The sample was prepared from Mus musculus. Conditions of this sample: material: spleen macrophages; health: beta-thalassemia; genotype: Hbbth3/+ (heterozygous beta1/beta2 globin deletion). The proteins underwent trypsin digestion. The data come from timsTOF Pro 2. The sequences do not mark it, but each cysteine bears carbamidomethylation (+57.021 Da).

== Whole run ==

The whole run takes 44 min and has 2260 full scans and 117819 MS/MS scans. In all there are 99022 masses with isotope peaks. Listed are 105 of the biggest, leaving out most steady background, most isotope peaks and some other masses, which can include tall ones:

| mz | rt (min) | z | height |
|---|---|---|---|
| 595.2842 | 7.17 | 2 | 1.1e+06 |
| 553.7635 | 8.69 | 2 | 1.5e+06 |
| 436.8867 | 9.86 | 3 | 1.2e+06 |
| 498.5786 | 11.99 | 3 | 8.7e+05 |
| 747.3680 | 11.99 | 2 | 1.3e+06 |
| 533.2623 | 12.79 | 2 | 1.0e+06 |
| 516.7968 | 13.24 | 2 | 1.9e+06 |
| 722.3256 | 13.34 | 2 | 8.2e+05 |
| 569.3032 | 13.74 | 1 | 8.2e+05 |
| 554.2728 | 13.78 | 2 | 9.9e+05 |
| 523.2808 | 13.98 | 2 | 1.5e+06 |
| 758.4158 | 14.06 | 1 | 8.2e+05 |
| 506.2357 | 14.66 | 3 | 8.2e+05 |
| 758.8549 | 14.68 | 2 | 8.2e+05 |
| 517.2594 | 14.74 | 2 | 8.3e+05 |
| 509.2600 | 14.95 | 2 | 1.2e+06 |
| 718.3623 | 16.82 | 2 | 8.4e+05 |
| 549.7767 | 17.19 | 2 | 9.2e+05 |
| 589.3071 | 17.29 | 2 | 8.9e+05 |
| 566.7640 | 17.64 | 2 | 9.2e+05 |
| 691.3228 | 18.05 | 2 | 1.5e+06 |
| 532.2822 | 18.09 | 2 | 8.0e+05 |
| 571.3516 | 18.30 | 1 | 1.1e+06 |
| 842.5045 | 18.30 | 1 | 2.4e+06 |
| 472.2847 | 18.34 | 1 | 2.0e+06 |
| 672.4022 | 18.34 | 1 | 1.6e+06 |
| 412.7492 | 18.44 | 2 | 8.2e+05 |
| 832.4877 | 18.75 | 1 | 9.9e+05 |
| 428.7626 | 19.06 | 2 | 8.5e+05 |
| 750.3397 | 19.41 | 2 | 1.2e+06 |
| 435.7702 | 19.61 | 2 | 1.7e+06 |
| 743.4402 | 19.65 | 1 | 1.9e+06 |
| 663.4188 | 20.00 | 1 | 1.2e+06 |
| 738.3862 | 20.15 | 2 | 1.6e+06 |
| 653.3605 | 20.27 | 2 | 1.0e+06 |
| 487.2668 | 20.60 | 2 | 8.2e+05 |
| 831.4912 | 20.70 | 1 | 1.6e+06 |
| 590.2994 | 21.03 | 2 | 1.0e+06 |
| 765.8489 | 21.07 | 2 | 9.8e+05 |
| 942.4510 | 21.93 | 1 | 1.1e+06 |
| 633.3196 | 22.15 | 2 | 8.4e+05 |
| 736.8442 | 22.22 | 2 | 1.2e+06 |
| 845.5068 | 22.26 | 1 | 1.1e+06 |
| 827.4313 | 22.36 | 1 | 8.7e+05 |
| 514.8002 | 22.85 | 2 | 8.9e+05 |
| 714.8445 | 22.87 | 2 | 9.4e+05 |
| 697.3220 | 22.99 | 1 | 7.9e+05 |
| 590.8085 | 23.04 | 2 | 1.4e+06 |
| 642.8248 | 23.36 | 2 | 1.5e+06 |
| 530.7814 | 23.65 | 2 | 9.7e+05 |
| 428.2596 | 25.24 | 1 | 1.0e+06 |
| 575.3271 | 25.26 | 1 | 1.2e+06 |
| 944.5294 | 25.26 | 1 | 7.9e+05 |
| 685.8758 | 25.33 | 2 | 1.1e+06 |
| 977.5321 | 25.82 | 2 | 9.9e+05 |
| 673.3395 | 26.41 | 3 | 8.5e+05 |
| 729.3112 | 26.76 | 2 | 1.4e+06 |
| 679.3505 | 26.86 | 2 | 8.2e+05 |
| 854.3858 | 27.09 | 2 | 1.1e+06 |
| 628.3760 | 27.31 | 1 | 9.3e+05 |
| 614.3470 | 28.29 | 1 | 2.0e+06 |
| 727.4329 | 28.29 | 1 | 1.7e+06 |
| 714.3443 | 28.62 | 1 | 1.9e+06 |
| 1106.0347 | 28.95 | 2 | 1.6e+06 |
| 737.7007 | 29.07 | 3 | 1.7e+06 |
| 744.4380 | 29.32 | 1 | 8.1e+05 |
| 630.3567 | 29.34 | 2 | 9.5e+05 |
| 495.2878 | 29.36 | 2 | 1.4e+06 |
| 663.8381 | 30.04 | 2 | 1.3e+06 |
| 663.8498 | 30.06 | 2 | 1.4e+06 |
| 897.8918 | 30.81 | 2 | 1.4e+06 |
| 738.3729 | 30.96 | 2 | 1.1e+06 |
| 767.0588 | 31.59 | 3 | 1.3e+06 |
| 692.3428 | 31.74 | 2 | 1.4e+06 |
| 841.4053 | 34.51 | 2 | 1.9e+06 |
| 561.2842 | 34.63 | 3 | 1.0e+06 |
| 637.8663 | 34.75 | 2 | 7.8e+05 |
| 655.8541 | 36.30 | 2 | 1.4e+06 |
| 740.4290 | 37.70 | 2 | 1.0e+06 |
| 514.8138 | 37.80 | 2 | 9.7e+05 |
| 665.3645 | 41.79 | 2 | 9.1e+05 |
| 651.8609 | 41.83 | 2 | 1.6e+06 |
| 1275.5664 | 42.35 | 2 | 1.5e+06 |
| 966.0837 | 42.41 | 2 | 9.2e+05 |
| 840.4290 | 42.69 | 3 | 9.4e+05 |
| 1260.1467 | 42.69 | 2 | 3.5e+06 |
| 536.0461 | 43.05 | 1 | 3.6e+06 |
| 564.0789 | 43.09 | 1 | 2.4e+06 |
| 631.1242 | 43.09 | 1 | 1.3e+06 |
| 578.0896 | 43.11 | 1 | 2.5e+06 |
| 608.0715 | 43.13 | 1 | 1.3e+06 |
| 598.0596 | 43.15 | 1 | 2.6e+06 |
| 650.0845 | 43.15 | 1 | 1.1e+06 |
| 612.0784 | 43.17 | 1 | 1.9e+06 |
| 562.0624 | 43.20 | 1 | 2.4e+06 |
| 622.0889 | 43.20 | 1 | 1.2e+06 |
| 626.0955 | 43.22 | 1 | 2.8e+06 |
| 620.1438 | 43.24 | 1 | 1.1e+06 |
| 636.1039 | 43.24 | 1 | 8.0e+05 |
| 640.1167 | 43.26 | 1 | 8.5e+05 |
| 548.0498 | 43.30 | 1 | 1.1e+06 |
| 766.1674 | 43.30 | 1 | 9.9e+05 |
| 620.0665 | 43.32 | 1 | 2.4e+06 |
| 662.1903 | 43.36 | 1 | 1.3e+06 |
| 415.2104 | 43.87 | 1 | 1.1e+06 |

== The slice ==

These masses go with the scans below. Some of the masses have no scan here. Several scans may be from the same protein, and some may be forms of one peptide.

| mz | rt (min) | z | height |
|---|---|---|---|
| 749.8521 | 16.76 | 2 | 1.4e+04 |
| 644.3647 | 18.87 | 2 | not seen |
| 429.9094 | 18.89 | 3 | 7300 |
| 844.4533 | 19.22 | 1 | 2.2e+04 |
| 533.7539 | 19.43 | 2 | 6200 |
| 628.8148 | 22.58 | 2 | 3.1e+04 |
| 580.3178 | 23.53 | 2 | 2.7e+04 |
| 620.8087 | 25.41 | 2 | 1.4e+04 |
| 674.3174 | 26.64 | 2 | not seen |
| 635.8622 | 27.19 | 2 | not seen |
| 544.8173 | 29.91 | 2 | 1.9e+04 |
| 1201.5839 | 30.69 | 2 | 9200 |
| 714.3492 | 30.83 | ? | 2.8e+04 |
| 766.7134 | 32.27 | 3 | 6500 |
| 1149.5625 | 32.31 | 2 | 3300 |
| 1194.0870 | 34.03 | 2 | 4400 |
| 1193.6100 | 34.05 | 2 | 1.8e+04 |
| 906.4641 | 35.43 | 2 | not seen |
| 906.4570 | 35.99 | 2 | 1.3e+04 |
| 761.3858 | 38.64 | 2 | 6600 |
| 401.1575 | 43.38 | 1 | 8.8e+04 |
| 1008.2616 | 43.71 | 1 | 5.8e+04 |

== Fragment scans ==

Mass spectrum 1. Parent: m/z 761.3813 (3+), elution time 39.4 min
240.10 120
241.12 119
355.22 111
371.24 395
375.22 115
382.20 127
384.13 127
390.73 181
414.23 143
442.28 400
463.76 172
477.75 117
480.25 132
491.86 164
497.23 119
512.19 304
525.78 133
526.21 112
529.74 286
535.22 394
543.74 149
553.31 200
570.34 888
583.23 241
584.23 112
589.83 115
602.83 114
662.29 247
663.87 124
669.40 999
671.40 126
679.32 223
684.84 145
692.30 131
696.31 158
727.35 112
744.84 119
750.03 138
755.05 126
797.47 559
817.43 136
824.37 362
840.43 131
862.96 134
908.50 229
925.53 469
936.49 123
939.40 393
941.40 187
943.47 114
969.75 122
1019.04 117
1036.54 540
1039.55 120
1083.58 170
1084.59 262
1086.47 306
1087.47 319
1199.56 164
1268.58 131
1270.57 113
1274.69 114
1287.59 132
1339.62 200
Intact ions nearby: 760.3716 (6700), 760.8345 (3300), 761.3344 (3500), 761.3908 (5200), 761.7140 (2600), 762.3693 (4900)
Proposed peptide: DMHQALQDFLSAQQVQAPVR
Chance of being right: 99%
Lower-ranked matches: none
Ions assigned: y3+ 371.24, b3+ 384.13, y7-NH3++ 390.73, y4+ 442.28, b4+ 512.19, b9-NH3++ 535.22, b9++ 543.74, y5-NH3+ 553.31, y5+ 570.34, b5+ 583.23, y11-H2O++ 589.83, y12-NH3++ 663.87, y6+ 669.40, b12++ 679.32, b6+ 696.31, y7+ 797.47, b7+ 824.37, y8-NH3+ 908.50, y8+ 925.53, b8+ 939.40, y10+ 1083.58, b9+ 1086.47, b9+ M+1 1087.47, b10+ 1199.56, b11-H2O+ 1268.58, b12-H2O+ 1339.62

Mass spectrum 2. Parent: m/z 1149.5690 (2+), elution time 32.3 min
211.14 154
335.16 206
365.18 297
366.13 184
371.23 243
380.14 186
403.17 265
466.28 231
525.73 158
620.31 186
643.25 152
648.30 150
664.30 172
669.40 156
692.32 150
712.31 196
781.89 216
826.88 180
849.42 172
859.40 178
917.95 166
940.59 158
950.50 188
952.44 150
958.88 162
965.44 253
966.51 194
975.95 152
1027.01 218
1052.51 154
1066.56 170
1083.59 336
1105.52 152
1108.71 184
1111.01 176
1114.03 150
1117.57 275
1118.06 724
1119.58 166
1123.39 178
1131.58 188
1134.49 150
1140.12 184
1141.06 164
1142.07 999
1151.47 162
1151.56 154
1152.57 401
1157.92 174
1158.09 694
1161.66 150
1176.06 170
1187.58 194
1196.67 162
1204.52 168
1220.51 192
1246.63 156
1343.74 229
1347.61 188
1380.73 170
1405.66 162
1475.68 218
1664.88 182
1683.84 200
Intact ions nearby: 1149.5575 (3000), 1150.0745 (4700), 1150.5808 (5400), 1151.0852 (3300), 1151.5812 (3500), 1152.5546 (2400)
Against scan 1, this peptide measures about 16.00 Da heavier. Recurring here: scan 1's y6+ and y10+. Moved by the same mass: scan 1's b6+ to 712.31.
Proposed peptide: DM[+15.9949]HQALQDFLSAQQVQAPVR
Chance of being right: 90%
Lower-ranked matches: none
Ions assigned: b6-CH4SO+ 648.30, y6+ 669.40, b6+ 712.31, y10-NH3+ 1066.56, y10+ 1083.59, y11+ 1196.67, y12+ 1343.74

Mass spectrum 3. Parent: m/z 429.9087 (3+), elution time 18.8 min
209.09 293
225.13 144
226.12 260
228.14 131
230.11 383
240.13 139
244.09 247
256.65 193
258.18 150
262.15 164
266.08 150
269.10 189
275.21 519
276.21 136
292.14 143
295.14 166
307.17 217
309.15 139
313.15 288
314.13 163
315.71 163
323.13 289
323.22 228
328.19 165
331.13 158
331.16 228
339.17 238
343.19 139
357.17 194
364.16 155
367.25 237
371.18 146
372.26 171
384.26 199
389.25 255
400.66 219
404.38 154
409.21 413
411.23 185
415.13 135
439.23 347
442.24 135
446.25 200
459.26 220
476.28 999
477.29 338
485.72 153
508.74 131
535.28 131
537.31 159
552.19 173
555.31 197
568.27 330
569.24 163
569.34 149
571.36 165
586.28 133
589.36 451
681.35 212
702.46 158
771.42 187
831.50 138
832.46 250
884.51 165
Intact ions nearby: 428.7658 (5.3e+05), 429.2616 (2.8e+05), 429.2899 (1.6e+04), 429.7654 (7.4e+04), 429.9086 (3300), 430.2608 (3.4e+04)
Proposed peptide: QTINEILSNKK
Chance of being right: 99%
Lower-ranked matches: none
Ions assigned: b2+ 230.11, y2+ 275.21, internal-INE-H2O 339.17, b3+ 343.19, internal-INE 357.17, y3+ 389.25, b4-H2O+ 439.23, y4-NH3+ 459.26, y4+ 476.28, b5-H2O+ 568.27, y5-H2O+ 571.36, b5+ 586.28, y5+ 589.36, b6-H2O+ 681.35, y6+ 702.46, y7+ 831.50

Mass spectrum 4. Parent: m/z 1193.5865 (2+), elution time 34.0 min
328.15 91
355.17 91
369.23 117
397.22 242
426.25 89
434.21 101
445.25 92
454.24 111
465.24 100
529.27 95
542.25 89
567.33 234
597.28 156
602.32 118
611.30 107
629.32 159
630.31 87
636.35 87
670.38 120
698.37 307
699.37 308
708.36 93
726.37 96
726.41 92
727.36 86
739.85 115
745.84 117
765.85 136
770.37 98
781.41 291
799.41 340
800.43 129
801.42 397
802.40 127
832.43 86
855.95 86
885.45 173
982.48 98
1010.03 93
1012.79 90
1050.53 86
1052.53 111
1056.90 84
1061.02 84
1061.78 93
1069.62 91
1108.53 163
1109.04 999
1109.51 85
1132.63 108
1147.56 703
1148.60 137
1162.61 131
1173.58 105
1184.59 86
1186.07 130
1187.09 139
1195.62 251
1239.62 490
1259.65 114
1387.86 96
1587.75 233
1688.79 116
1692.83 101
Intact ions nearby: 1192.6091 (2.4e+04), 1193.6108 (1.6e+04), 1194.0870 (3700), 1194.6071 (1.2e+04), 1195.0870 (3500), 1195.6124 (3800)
Proposed peptide: VAPWIMTPNTQPPQEVYVCR
Chance of being right: 90%
Lower-ranked matches: none
Ions assigned: internal-PWI 397.22, y3+ 434.21, b4+ 454.24, b5+ 567.33, y4+ 597.28, b6+ 698.37, y12++ 745.84, b7-H2O+ 781.41, b7+ 799.41, y18++ 1108.53, y9+ 1147.56, p-H2O++ 1184.59, b11+ 1239.62, y13+ 1587.75, y14+ 1688.79

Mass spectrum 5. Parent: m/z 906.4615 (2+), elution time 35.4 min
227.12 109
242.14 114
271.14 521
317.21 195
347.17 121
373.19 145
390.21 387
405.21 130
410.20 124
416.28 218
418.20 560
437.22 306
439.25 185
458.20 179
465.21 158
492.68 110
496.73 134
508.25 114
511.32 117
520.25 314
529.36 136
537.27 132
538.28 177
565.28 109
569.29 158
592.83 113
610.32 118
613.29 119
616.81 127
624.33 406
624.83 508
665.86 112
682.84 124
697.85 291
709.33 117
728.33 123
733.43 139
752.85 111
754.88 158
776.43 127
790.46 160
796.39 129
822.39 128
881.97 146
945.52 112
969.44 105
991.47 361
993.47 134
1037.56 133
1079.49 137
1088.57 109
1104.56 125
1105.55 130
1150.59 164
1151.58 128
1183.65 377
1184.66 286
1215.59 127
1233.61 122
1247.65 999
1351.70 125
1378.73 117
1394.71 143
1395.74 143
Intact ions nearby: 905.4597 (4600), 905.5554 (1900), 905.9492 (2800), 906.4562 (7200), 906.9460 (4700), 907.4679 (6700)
Proposed peptide: AQAFFPNM[+15.9949]VNM[+15.9949]LVLGK
Chance of being right: 99%
Lower-ranked matches: none
Ions assigned: b3+ 271.14, y3+ 317.21, internal-QAF 347.17, a4+ 390.21, y4+ 416.28, b4+ 418.20, internal-PNM[+15.9949]V 458.20, y5+ 529.36, a5+ 537.27, b5+ 565.28, y11++ 624.33, y11++ M+1 624.83, y12-CH4SO++ 665.86, y12++ 697.85, y7+ 790.46, y10+ 1150.59, y11-CH4SO+ 1183.65, y11+ 1247.65, y12+ 1394.71

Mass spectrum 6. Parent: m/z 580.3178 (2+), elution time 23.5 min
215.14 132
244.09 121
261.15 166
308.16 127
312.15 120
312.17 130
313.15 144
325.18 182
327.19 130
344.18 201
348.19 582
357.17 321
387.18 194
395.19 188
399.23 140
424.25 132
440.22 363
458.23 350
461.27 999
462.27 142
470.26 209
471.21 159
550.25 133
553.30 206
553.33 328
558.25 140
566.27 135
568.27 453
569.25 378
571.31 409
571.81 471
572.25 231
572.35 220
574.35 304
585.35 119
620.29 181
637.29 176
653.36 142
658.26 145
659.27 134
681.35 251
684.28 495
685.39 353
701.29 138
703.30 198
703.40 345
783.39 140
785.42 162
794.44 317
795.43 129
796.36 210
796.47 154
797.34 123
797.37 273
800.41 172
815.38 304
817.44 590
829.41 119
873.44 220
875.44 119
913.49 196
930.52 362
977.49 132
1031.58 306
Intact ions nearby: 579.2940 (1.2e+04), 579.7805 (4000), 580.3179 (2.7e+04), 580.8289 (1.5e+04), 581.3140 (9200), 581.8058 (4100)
Proposed peptide: QTINEILSNK
Chance of being right: 99%
Lower-ranked matches: none
Ions assigned: internal-NE 244.09, y2+ 261.15, b3-H2O+ 325.18, y3+ 348.19, internal-INE 357.17, b4-NH3+ 440.22, internal-TINE 458.23, y4+ 461.27, internal-INEI 470.26, b5-H2O+ 568.27, b5-NH3+ 569.25, p-H2O++ 571.31, p-NH3++ 571.81, y5+ 574.35, b6-H2O+ 681.35, y6-H2O+ 685.39, y6+ 703.40, b7-H2O+ 794.44, b7-NH3+ 795.43, y7-NH3+ 800.41, y7+ 817.44, y8-NH3+ 913.49, y8+ 930.52, y9+ 1031.58

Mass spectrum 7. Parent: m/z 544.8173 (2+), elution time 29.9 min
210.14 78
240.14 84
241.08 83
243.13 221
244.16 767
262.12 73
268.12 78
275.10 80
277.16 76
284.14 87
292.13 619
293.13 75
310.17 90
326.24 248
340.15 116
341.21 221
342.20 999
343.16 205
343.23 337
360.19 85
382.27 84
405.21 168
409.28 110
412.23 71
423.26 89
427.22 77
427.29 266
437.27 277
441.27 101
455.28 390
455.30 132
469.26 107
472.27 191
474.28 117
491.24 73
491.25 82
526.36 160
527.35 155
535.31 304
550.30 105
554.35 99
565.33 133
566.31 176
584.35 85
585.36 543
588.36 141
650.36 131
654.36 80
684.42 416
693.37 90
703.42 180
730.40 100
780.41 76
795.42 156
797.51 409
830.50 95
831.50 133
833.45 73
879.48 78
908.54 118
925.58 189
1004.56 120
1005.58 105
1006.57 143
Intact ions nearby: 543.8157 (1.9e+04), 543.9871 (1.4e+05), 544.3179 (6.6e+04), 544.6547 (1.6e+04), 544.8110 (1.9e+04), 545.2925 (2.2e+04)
Proposed peptide: YQLVLEVPK
Chance of being right: 99%
Lower-ranked matches: none
Ions assigned: y2+ 244.16, b2-NH3+ 275.10, b2+ 292.13, internal-QLV 341.21, internal-VLE 342.20, y3+ 343.23, b3+ 405.21, internal-VLEV 441.27, internal-LVLE 455.28, y4+ 472.27, y5+ 585.36, y6+ 684.42, y7+ 797.51, y8-NH3+ 908.54, y8+ 925.58

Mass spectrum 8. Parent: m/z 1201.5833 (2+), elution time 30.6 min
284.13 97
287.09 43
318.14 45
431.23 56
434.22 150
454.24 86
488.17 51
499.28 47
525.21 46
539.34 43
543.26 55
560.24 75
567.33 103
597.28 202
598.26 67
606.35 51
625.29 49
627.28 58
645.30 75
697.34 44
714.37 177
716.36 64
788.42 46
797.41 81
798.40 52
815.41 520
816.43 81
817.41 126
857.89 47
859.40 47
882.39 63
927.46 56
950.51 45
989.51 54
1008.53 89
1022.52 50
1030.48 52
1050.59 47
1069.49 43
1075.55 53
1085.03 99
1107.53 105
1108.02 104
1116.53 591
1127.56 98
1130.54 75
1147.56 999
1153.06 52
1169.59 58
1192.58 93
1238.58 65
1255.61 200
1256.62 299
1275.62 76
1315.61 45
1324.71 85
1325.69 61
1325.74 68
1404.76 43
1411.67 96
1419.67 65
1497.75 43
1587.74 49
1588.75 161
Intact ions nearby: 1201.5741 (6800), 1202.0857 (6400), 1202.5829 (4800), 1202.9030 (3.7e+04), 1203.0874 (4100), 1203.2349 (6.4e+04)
Compared with scan 4, the neutral mass is about 15.99 Da heavier. Recurring here: that scan's b4+, b5+, y3+, y4+, y9+ and y13+. Shifted by that mass, divided by the ion's charge: scan 4's b6+ to 714.37, b7+ to 815.41, b11+ to 1255.61, y18++ to 1116.53.
Proposed peptide: VAPWIM[+15.9949]TPNTQPPQEVYVCR
Chance of being right: 90%
Lower-ranked matches: none
Ions assigned: y3+ 434.22, b4+ 454.24, b5+ 567.33, y4+ 597.28, internal-PWIM[+15.9949]T 645.30, b6+ 714.37, internal-PQEVYV 716.36, b7-H2O+ 797.41, b7+ 815.41, y18-H2O++ 1107.53, y18-NH3++ 1108.02, y18++ 1116.53, b10+ 1127.56, y9-NH3+ 1130.54, y9+ 1147.56, p-H2O++ 1192.58, b11-NH3+ 1238.58, b11+ 1255.61, b11+ M+1 1256.62, y10+ 1275.62, y13+ 1587.74

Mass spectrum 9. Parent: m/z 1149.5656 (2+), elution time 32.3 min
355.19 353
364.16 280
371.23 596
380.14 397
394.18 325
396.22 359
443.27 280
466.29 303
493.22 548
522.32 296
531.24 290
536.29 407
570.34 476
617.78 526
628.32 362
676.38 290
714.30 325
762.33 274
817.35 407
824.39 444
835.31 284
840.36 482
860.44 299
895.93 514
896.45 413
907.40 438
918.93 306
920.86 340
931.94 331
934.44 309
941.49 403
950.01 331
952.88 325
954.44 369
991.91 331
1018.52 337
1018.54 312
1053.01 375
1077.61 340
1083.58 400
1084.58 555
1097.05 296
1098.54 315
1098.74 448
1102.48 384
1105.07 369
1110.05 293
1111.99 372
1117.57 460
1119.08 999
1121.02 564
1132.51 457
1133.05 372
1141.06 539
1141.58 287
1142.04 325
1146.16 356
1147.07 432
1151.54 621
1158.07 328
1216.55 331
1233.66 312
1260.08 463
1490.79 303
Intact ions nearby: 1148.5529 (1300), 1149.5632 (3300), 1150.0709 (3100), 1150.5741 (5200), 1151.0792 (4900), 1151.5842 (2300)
Compared with scan 1, this peptide measures about 15.99 Da heavier. Shared peaks include scan 1's y3+, y5+ and y10+. Shifted by that mass: that scan's b7+ to 840.36, b9+ to 1102.48.
Proposed peptide: DM[+15.9949]HQALQDFLSAQQVQAPVR
Chance of being right: 70%
Lower-ranked matches: EGRGMPPPLRGGPGGPGGPGGPMGR 10%; something unlisted 20%
More than one sequence is compatible with the scan.
Ions assigned (first sequence): y3+ 371.23, y5+ 570.34, b7+ 840.36, y17-NH3++ 941.49, y17++ 950.01, y18++ 1018.54, y10+ 1083.58, b9+ 1102.48, p-CH4SO++ 1117.57, p-NH3++ 1141.06

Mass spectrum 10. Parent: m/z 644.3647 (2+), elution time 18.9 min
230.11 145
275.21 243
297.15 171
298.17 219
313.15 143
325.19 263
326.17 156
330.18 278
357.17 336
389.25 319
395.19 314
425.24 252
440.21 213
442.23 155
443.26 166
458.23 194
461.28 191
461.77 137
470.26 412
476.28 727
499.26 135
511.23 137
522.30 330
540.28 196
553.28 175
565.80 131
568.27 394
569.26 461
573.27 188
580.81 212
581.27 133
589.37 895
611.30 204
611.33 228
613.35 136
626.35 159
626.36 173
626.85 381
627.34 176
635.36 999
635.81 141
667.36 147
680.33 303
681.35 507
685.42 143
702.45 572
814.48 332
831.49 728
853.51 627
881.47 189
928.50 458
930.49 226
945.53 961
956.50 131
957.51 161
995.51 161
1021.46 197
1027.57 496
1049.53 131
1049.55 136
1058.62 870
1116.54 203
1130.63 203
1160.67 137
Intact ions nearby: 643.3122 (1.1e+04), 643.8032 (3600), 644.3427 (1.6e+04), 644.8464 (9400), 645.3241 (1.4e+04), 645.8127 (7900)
The same neutral mass as scan 3, at another charge and at about the same time. Shared peaks include that scan's b2+, y2+, y3+, y4+, y5+, y6+ and y7+.
Proposed peptide: QTINEILSNKK
Chance of being right: 99%
Lower-ranked matches: none
Ions assigned: b2+ 230.11, y2+ 275.21, b3-H2O+ 325.19, b3-NH3+ 326.17, internal-SNK 330.18, internal-INE 357.17, y3+ 389.25, b4-NH3+ 440.21, internal-LSNK 443.26, internal-INEI 470.26, y4+ 476.28, b5-H2O+ 568.27, b5-NH3+ 569.26, y5+ 589.37, p-H2O++ 635.36, b6-H2O+ 681.35, y6-NH3+ 685.42, y6+ 702.45, y7+ 831.49, b8-H2O+ 881.47, y8-NH3+ 928.50, y8+ 945.53, b9-H2O+ 995.51, y9+ 1058.62

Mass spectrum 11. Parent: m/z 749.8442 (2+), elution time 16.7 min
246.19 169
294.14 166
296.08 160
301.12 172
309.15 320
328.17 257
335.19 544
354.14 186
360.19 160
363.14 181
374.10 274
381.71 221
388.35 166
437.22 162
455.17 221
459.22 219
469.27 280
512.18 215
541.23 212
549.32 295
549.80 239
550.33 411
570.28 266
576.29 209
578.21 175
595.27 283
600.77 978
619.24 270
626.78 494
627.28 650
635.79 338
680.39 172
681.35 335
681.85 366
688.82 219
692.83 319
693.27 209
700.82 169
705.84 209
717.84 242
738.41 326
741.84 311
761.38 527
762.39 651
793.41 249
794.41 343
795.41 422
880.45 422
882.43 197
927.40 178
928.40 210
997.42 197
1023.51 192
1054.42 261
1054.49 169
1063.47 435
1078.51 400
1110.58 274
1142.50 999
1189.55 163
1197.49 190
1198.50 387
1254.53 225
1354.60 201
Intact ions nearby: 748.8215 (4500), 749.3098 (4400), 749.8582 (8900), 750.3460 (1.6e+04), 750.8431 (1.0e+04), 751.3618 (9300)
Proposed peptide: DLQDM[+15.9949]SPM[+15.9949]TLSTK
Chance of being right: 99%
Lower-ranked matches: none
Ions assigned: y3+ 335.19, b4-NH3+ 455.17, internal-PM[+15.9949]TL 459.22, y5+ 549.32, b5+ 619.24, y11-H2O++ 626.78, y11-NH3++ 627.28, p-CH4SO++ 717.84, y7+ 793.41, y8+ 880.45, y10+ 1142.50

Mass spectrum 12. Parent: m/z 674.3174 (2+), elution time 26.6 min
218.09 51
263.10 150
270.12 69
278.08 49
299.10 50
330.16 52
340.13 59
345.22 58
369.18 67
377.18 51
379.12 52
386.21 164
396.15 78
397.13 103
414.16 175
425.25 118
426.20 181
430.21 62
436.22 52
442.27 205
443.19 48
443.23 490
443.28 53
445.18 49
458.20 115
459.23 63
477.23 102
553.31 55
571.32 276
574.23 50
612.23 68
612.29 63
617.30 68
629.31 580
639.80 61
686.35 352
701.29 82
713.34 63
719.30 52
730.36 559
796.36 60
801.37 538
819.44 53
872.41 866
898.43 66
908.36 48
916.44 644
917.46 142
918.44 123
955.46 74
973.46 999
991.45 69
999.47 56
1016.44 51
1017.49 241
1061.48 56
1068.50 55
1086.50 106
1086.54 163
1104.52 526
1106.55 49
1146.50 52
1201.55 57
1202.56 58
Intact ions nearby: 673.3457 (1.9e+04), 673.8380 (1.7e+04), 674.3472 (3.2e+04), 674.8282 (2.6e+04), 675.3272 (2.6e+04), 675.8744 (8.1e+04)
Proposed peptide: DQSTWTWGPGGR
Chance of being right: 90%
Lower-ranked matches: none
Ions assigned: y4-NH3+ 369.18, y4+ 386.21, b4-H2O+ 414.16, y5+ 443.23, y6-NH3+ 612.29, y6+ 629.31, b6-H2O+ 701.29, y7-NH3+ 713.34, b6+ 719.30, y7+ 730.36, y8-H2O+ 898.43, y8+ 916.44, y9+ 1017.49, y10-H2O+ 1086.50, y10+ 1104.52

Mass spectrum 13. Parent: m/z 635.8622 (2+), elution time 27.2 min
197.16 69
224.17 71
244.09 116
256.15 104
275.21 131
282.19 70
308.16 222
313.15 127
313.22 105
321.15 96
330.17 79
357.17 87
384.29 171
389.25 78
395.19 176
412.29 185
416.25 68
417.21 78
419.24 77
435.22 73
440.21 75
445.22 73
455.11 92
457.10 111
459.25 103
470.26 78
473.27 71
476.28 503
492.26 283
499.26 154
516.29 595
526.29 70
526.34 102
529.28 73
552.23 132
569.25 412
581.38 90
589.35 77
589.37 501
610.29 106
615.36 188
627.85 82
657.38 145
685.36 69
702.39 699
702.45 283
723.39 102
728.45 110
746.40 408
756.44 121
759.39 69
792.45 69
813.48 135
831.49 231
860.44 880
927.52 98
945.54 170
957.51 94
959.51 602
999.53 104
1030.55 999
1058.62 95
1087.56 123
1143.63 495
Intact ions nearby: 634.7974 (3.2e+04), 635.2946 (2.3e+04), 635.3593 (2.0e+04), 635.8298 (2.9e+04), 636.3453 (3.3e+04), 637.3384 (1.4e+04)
Relative to scan 3, this peptide measures about 16.99 Da lighter. The peaks in common include that scan's y2+, y3+, y4+, y5+, y6+ and y7+.
Proposed peptide: [-17.0265]-QTINEILSNKK
Chance of being right: 90%
Lower-ranked matches: none
Ions assigned: y2+ 275.21, b3-H2O+ 308.16, internal-INE 357.17, y3+ 389.25, y7++ 416.25, b4+ 440.21, y4-NH3+ 459.25, internal-INEI 470.26, y8++ 473.27, y4+ 476.28, b5-NH3+ 552.23, b5+ 569.25, y5+ 589.37, y6+ 702.45, y7-H2O+ 813.48, y7+ 831.49, y8-H2O+ 927.52, y8+ 945.54, y9+ 1058.62
Further peaks fit a co-eluting peptide: KLAVNMVPFPR/2 at m/z 636.36, with b4+ 412.29, y3+ 419.24, y4+ 516.29, y5+ 615.36, y6+ 746.40, b7+ 756.44, y7+ 860.44, y8+ 959.51, y10+ 1143.63

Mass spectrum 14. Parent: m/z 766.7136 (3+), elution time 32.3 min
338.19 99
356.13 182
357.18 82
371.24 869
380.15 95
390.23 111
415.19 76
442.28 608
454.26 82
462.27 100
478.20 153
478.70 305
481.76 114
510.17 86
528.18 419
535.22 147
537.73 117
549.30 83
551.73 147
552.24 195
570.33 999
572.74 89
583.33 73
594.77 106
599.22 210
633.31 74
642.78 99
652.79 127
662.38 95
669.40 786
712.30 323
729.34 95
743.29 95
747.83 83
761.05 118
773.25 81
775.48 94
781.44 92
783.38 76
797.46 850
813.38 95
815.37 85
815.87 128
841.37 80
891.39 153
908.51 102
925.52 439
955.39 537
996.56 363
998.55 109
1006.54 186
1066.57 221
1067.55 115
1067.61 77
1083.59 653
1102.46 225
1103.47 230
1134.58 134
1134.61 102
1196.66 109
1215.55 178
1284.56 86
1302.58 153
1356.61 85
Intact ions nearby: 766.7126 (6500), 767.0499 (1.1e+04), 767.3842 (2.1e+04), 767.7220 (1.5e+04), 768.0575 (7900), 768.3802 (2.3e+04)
Same neutral mass as scan 2, at another charge and at about the same time. The peaks in common include scan 2's b6+, y6+, y10+ and y11+.
Proposed peptide: DM[+15.9949]HQALQDFLSAQQVQAPVR
Chance of being right: 99%
Lower-ranked matches: none
Ions assigned: internal-LQD 357.18, y3+ 371.24, internal-SAQQ 415.19, y4+ 442.28, b8++ 478.20, b4-H2O+ 510.17, b4+ 528.18, b5-CH4SO+ 535.22, b9++ 551.73, b9++ M+1 552.24, y5+ 570.33, b5+ 599.22, b11-H2O++ 642.78, y6+ 669.40, b6+ 712.30, p-NH3+++ 761.05, y7+ 797.46, b14++ 815.37, b14++ M+1 815.87, b8-CH4SO+ 891.39, y8-NH3+ 908.51, y8+ 925.52, b8+ 955.39, y9+ 996.56, y10-NH3+ 1066.57, y10+ 1083.59, b9+ 1102.46, b9+ M+1 1103.47, y11+ 1196.66, b10+ 1215.55, b11-H2O+ 1284.56, b11+ 1302.58, b12-NH3+ 1356.61

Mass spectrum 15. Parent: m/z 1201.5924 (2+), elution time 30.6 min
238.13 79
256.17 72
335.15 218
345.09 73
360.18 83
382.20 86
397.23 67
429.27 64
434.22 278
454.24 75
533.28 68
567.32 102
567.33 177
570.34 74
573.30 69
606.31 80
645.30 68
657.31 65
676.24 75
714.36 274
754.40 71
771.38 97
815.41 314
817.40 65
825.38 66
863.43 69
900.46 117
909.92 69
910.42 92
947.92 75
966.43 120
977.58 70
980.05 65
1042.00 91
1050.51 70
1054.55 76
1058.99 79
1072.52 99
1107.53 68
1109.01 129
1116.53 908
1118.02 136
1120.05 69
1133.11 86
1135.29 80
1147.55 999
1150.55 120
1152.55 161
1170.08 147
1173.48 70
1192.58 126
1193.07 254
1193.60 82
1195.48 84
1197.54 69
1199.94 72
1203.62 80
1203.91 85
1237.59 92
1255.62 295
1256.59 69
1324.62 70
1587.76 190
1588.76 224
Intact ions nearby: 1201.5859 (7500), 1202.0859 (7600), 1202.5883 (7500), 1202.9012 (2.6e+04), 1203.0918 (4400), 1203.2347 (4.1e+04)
Same precursor as scan 8 and at about the same time. Recurring here: that scan's b5+, b6+, b7+, b11+, y3+, y9+, y13+ and y18++.
Proposed peptide: VAPWIM[+15.9949]TPNTQPPQEVYVCR
Chance of being right: 99%
Lower-ranked matches: none
Ions assigned: y2+ 335.15, y3+ 434.22, b4+ 454.24, b5+ 567.33, internal-PWIM[+15.9949]T 645.30, b6+ 714.36, b7+ 815.41, y6+ 825.38, y15-NH3++ 909.92, y15-NH3++ M+1 910.42, y16-NH3++ 966.43, y8+ 1050.51, y17-H2O++ 1058.99, y18-H2O++ 1107.53, y18++ 1116.53, y9+ 1147.55, p-H2O++ 1192.58, p-NH3++ 1193.07, b11-H2O+ 1237.59, b11+ 1255.62, y13+ 1587.76, y13+ M+1 1588.76

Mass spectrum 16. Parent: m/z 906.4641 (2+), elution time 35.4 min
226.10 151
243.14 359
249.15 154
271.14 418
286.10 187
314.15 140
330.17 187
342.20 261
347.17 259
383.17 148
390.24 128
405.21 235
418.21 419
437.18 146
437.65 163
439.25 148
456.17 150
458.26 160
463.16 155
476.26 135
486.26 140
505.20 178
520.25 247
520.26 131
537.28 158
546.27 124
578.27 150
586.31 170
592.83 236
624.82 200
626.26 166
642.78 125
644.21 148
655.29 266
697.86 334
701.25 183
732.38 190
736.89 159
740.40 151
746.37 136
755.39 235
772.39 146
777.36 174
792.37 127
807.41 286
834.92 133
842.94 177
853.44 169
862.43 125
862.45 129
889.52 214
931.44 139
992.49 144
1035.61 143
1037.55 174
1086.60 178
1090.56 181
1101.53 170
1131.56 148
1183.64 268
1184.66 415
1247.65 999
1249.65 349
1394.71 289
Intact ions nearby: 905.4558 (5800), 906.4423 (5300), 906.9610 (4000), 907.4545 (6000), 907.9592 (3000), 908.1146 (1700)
The same precursor as scan 5 and at about the same time. Shared peaks include that scan's b3+, b4+, y11+, y12+ and y12++.
Proposed peptide: AQAFFPNM[+15.9949]VNM[+15.9949]LVLGK
Chance of being right: 90%
Lower-ranked matches: none
Ions assigned: a3+ 243.14, b3+ 271.14, internal-QAF 347.17, b4+ 418.21, y12++ 697.86, y15-NH3++ 862.43, y8+ 889.52, y10-CH4SO+ 1086.60, y11-CH4SO+ 1183.64, y11+ 1247.65, y12+ 1394.71

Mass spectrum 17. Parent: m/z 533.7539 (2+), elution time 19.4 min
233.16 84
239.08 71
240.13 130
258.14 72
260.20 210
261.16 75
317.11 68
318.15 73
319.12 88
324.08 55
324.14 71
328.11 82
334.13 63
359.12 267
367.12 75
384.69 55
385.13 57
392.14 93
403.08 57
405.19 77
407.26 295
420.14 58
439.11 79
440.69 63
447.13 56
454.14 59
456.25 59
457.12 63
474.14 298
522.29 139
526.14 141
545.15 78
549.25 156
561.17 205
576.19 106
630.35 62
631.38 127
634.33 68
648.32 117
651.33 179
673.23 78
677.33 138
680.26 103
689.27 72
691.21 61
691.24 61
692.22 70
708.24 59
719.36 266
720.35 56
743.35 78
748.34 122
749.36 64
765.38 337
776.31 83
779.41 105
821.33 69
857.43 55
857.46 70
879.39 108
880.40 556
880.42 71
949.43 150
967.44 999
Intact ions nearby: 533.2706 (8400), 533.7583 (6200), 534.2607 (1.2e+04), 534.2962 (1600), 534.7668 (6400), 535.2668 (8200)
Proposed peptide: VSDNEDFLK
Chance of being right: 99%
Lower-ranked matches: none
Ions assigned: y2+ 260.20, internal-SDN 317.11, internal-DNE 359.12, internal-EDF 392.14, y3+ 407.26, internal-DNED 474.14, y4+ 522.29, y5+ 651.33, y6-NH3+ 748.34, y6+ 765.38, y7+ 880.40, y8-H2O+ 949.43, y8+ 967.44

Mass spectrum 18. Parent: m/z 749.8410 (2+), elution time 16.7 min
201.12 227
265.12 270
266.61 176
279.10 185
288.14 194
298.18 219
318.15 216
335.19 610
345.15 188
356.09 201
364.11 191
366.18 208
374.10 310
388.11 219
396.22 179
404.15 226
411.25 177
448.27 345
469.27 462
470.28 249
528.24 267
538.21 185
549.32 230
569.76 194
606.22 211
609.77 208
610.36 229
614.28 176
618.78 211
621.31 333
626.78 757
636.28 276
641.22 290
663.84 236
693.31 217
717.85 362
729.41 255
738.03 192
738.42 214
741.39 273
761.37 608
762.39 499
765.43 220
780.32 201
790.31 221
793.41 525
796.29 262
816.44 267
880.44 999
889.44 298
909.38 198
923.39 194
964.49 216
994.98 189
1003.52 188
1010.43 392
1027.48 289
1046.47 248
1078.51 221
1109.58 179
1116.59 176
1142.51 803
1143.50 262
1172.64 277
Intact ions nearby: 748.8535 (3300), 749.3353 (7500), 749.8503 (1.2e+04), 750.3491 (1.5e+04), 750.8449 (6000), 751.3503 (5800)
Same precursor as scan 11 and at about the same time. The peaks in common include scan 11's y3+, y5+, y7+, y8+ and y10+.
Proposed peptide: DLQDM[+15.9949]SPM[+15.9949]TLSTK
Chance of being right: 99%
Lower-ranked matches: none
Ions assigned: a2+ 201.12, y3+ 335.19, y4+ 448.27, y5+ 549.32, y11-H2O++ 626.78, y7-CH4SO+ 729.41, y7+ 793.41, y8-CH4SO+ 816.44, y8+ 880.44, y9+ 1027.48, y10-CH4SO+ 1078.51, y10+ 1142.51

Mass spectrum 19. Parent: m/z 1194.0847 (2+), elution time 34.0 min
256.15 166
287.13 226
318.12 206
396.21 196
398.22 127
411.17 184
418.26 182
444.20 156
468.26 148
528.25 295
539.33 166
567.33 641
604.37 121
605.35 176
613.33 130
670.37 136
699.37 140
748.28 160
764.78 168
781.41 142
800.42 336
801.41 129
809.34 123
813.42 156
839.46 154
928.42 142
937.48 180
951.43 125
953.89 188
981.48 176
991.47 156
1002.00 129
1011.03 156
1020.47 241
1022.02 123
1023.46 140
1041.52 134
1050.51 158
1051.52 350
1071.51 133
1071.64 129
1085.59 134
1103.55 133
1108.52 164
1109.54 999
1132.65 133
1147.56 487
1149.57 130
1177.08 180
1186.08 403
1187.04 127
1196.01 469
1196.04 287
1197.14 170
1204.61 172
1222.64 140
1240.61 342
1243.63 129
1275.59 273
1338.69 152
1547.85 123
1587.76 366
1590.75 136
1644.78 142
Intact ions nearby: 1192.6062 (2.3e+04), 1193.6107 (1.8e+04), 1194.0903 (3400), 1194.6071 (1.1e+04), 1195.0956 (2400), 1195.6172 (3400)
Proposed peptide: VAPWIMTPNTQPPQEVYVCR via the M+1 peak
Chance of being right: 75%
Lower-ranked matches: something unlisted 25%
Ions assigned: y2-NH3+ 318.12, b5+ 567.33, b7-H2O+ 781.41, y8+ 1050.51, y18++ 1108.52, y9+ 1147.56, y13+ 1587.76

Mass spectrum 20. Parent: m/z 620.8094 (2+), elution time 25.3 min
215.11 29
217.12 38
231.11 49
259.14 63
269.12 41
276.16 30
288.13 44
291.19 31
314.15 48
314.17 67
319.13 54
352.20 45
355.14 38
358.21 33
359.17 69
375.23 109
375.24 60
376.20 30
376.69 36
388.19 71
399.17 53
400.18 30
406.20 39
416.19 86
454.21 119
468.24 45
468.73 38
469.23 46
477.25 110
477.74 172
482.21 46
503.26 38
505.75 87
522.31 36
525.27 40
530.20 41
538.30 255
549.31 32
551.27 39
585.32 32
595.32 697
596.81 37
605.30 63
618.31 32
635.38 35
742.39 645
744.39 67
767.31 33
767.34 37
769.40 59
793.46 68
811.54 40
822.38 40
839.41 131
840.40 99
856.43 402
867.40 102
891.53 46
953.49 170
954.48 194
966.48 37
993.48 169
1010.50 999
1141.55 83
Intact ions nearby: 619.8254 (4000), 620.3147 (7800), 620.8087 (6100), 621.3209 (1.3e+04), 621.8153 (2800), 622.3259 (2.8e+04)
Proposed peptide: VMGPNFGYVTR
Chance of being right: 99%
Lower-ranked matches: none
Ions assigned: b2+ 231.11, y2-NH3+ 259.14, internal-GPN 269.12, y2+ 276.16, b3+ 288.13, y3-NH3+ 358.21, internal-PNF 359.17, y3+ 375.23, internal-GPNF 416.19, y8-H2O++ 468.24, y8-NH3++ 468.73, y8++ 477.25, b5-NH3+ 482.21, y9++ 505.75, y4+ 538.30, y5+ 595.32, y6+ 742.39, y7-NH3+ 839.41, y7+ 856.43, y8+ 953.49, y9-NH3+ 993.48, y9+ 1010.50, y10+ 1141.55

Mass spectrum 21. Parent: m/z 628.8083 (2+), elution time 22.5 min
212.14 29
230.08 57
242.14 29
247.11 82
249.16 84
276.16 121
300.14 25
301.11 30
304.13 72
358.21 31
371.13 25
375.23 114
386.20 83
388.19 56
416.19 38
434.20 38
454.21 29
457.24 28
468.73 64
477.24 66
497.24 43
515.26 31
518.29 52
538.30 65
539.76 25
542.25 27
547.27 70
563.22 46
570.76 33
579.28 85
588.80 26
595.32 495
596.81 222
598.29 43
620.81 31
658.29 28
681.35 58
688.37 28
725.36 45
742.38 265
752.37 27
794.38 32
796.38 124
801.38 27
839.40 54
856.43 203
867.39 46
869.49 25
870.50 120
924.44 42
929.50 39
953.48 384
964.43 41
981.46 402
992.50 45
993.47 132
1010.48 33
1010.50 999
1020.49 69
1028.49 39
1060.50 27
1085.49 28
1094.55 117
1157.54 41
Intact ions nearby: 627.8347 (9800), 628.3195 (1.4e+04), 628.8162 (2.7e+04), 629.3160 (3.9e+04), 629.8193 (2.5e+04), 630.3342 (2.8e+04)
Against scan 20, this peptide measures about 16.00 Da heavier. The peaks in common include scan 20's y3+, y4+, y5+, y6+, y7+, y8+, y8++ and y9+. Shifted by that mass: that scan's b2+ to 247.11, b3+ to 304.13, y10+ to 1157.54.
Proposed peptide: VM[+15.9949]GPNFGYVTR
Chance of being right: 99%
Lower-ranked matches: none
Ions assigned: b2+ 247.11, y2+ 276.16, b3+ 304.13, y3-NH3+ 358.21, y3+ 375.23, internal-GPNF 416.19, y8-NH3++ 468.73, y8++ 477.24, y9-NH3++ 497.24, y4+ 538.30, y10-CH4SO++ 547.27, y10-NH3++ 570.76, y10++ 579.28, y5+ 595.32, p-CH4SO++ 596.81, b6-CH4SO+ 598.29, y6-NH3+ 725.36, y6+ 742.38, y7-NH3+ 839.40, y7+ 856.43, y8+ 953.48, b9-NH3+ 964.43, b9+ 981.46, y9-H2O+ 992.50, y9-NH3+ 993.47, y9+ 1010.50, y10+ 1157.54

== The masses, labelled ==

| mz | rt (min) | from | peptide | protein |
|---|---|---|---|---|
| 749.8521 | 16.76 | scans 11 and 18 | DLQDM[+15.9949]SPM[+15.9949]TLSTK | Padi4 |
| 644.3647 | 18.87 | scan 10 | QTINEILSNKK | Padi4 |
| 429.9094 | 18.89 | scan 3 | QTINEILSNKK | Padi4 |
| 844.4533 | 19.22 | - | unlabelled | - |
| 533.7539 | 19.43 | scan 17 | VSDNEDFLK | Padi4 |
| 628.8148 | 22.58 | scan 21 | VM[+15.9949]GPNFGYVTR | Padi4 |
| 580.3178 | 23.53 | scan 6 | QTINEILSNK | Padi4 |
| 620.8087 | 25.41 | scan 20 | VMGPNFGYVTR | Padi4 |
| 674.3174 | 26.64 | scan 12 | DQSTWTWGPGGR | Padi4 |
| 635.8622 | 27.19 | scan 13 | [-17.0265]-QTINEILSNKK | Padi4 |
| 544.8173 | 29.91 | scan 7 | YQLVLEVPK | Padi4 |
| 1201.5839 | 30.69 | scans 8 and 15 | VAPWIM[+15.9949]TPNTQPPQEVYVCR | Padi4 |
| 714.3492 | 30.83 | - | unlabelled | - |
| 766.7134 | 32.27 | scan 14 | DM[+15.9949]HQALQDFLSAQQVQAPVR | Padi4 |
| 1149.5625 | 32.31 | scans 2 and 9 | DM[+15.9949]HQALQDFLSAQQVQAPVR | Padi4 |
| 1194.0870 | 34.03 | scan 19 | VAPWIMTPNTQPPQEVYVCR via the M+1 peak (uncertain) | Padi4, if the peptide is right |
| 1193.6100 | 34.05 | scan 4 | VAPWIMTPNTQPPQEVYVCR | Padi4 |
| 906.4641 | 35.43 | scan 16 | AQAFFPNM[+15.9949]VNM[+15.9949]LVLGK | Padi4 |
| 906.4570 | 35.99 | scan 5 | AQAFFPNM[+15.9949]VNM[+15.9949]LVLGK | Padi4 |
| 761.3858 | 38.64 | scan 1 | DMHQALQDFLSAQQVQAPVR | Padi4 |
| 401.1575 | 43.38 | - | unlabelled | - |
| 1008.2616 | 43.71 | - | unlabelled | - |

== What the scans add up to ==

- Scans 1, 2, 3, 4, 5, 6, 7, 8, 10, 11, 12, 13, 14, 15, 16, 17, 18, 20 and 21: 10 peptides of Protein-arginine deiminase type-4 (Padi4, Q9Z183). These scans cover residues 135-146, 176-188, 197-205, 293-321, 384-394, 442-461, 523-533 and 582-597 of its 666 residues. Scans 9 and 19 may belong here too.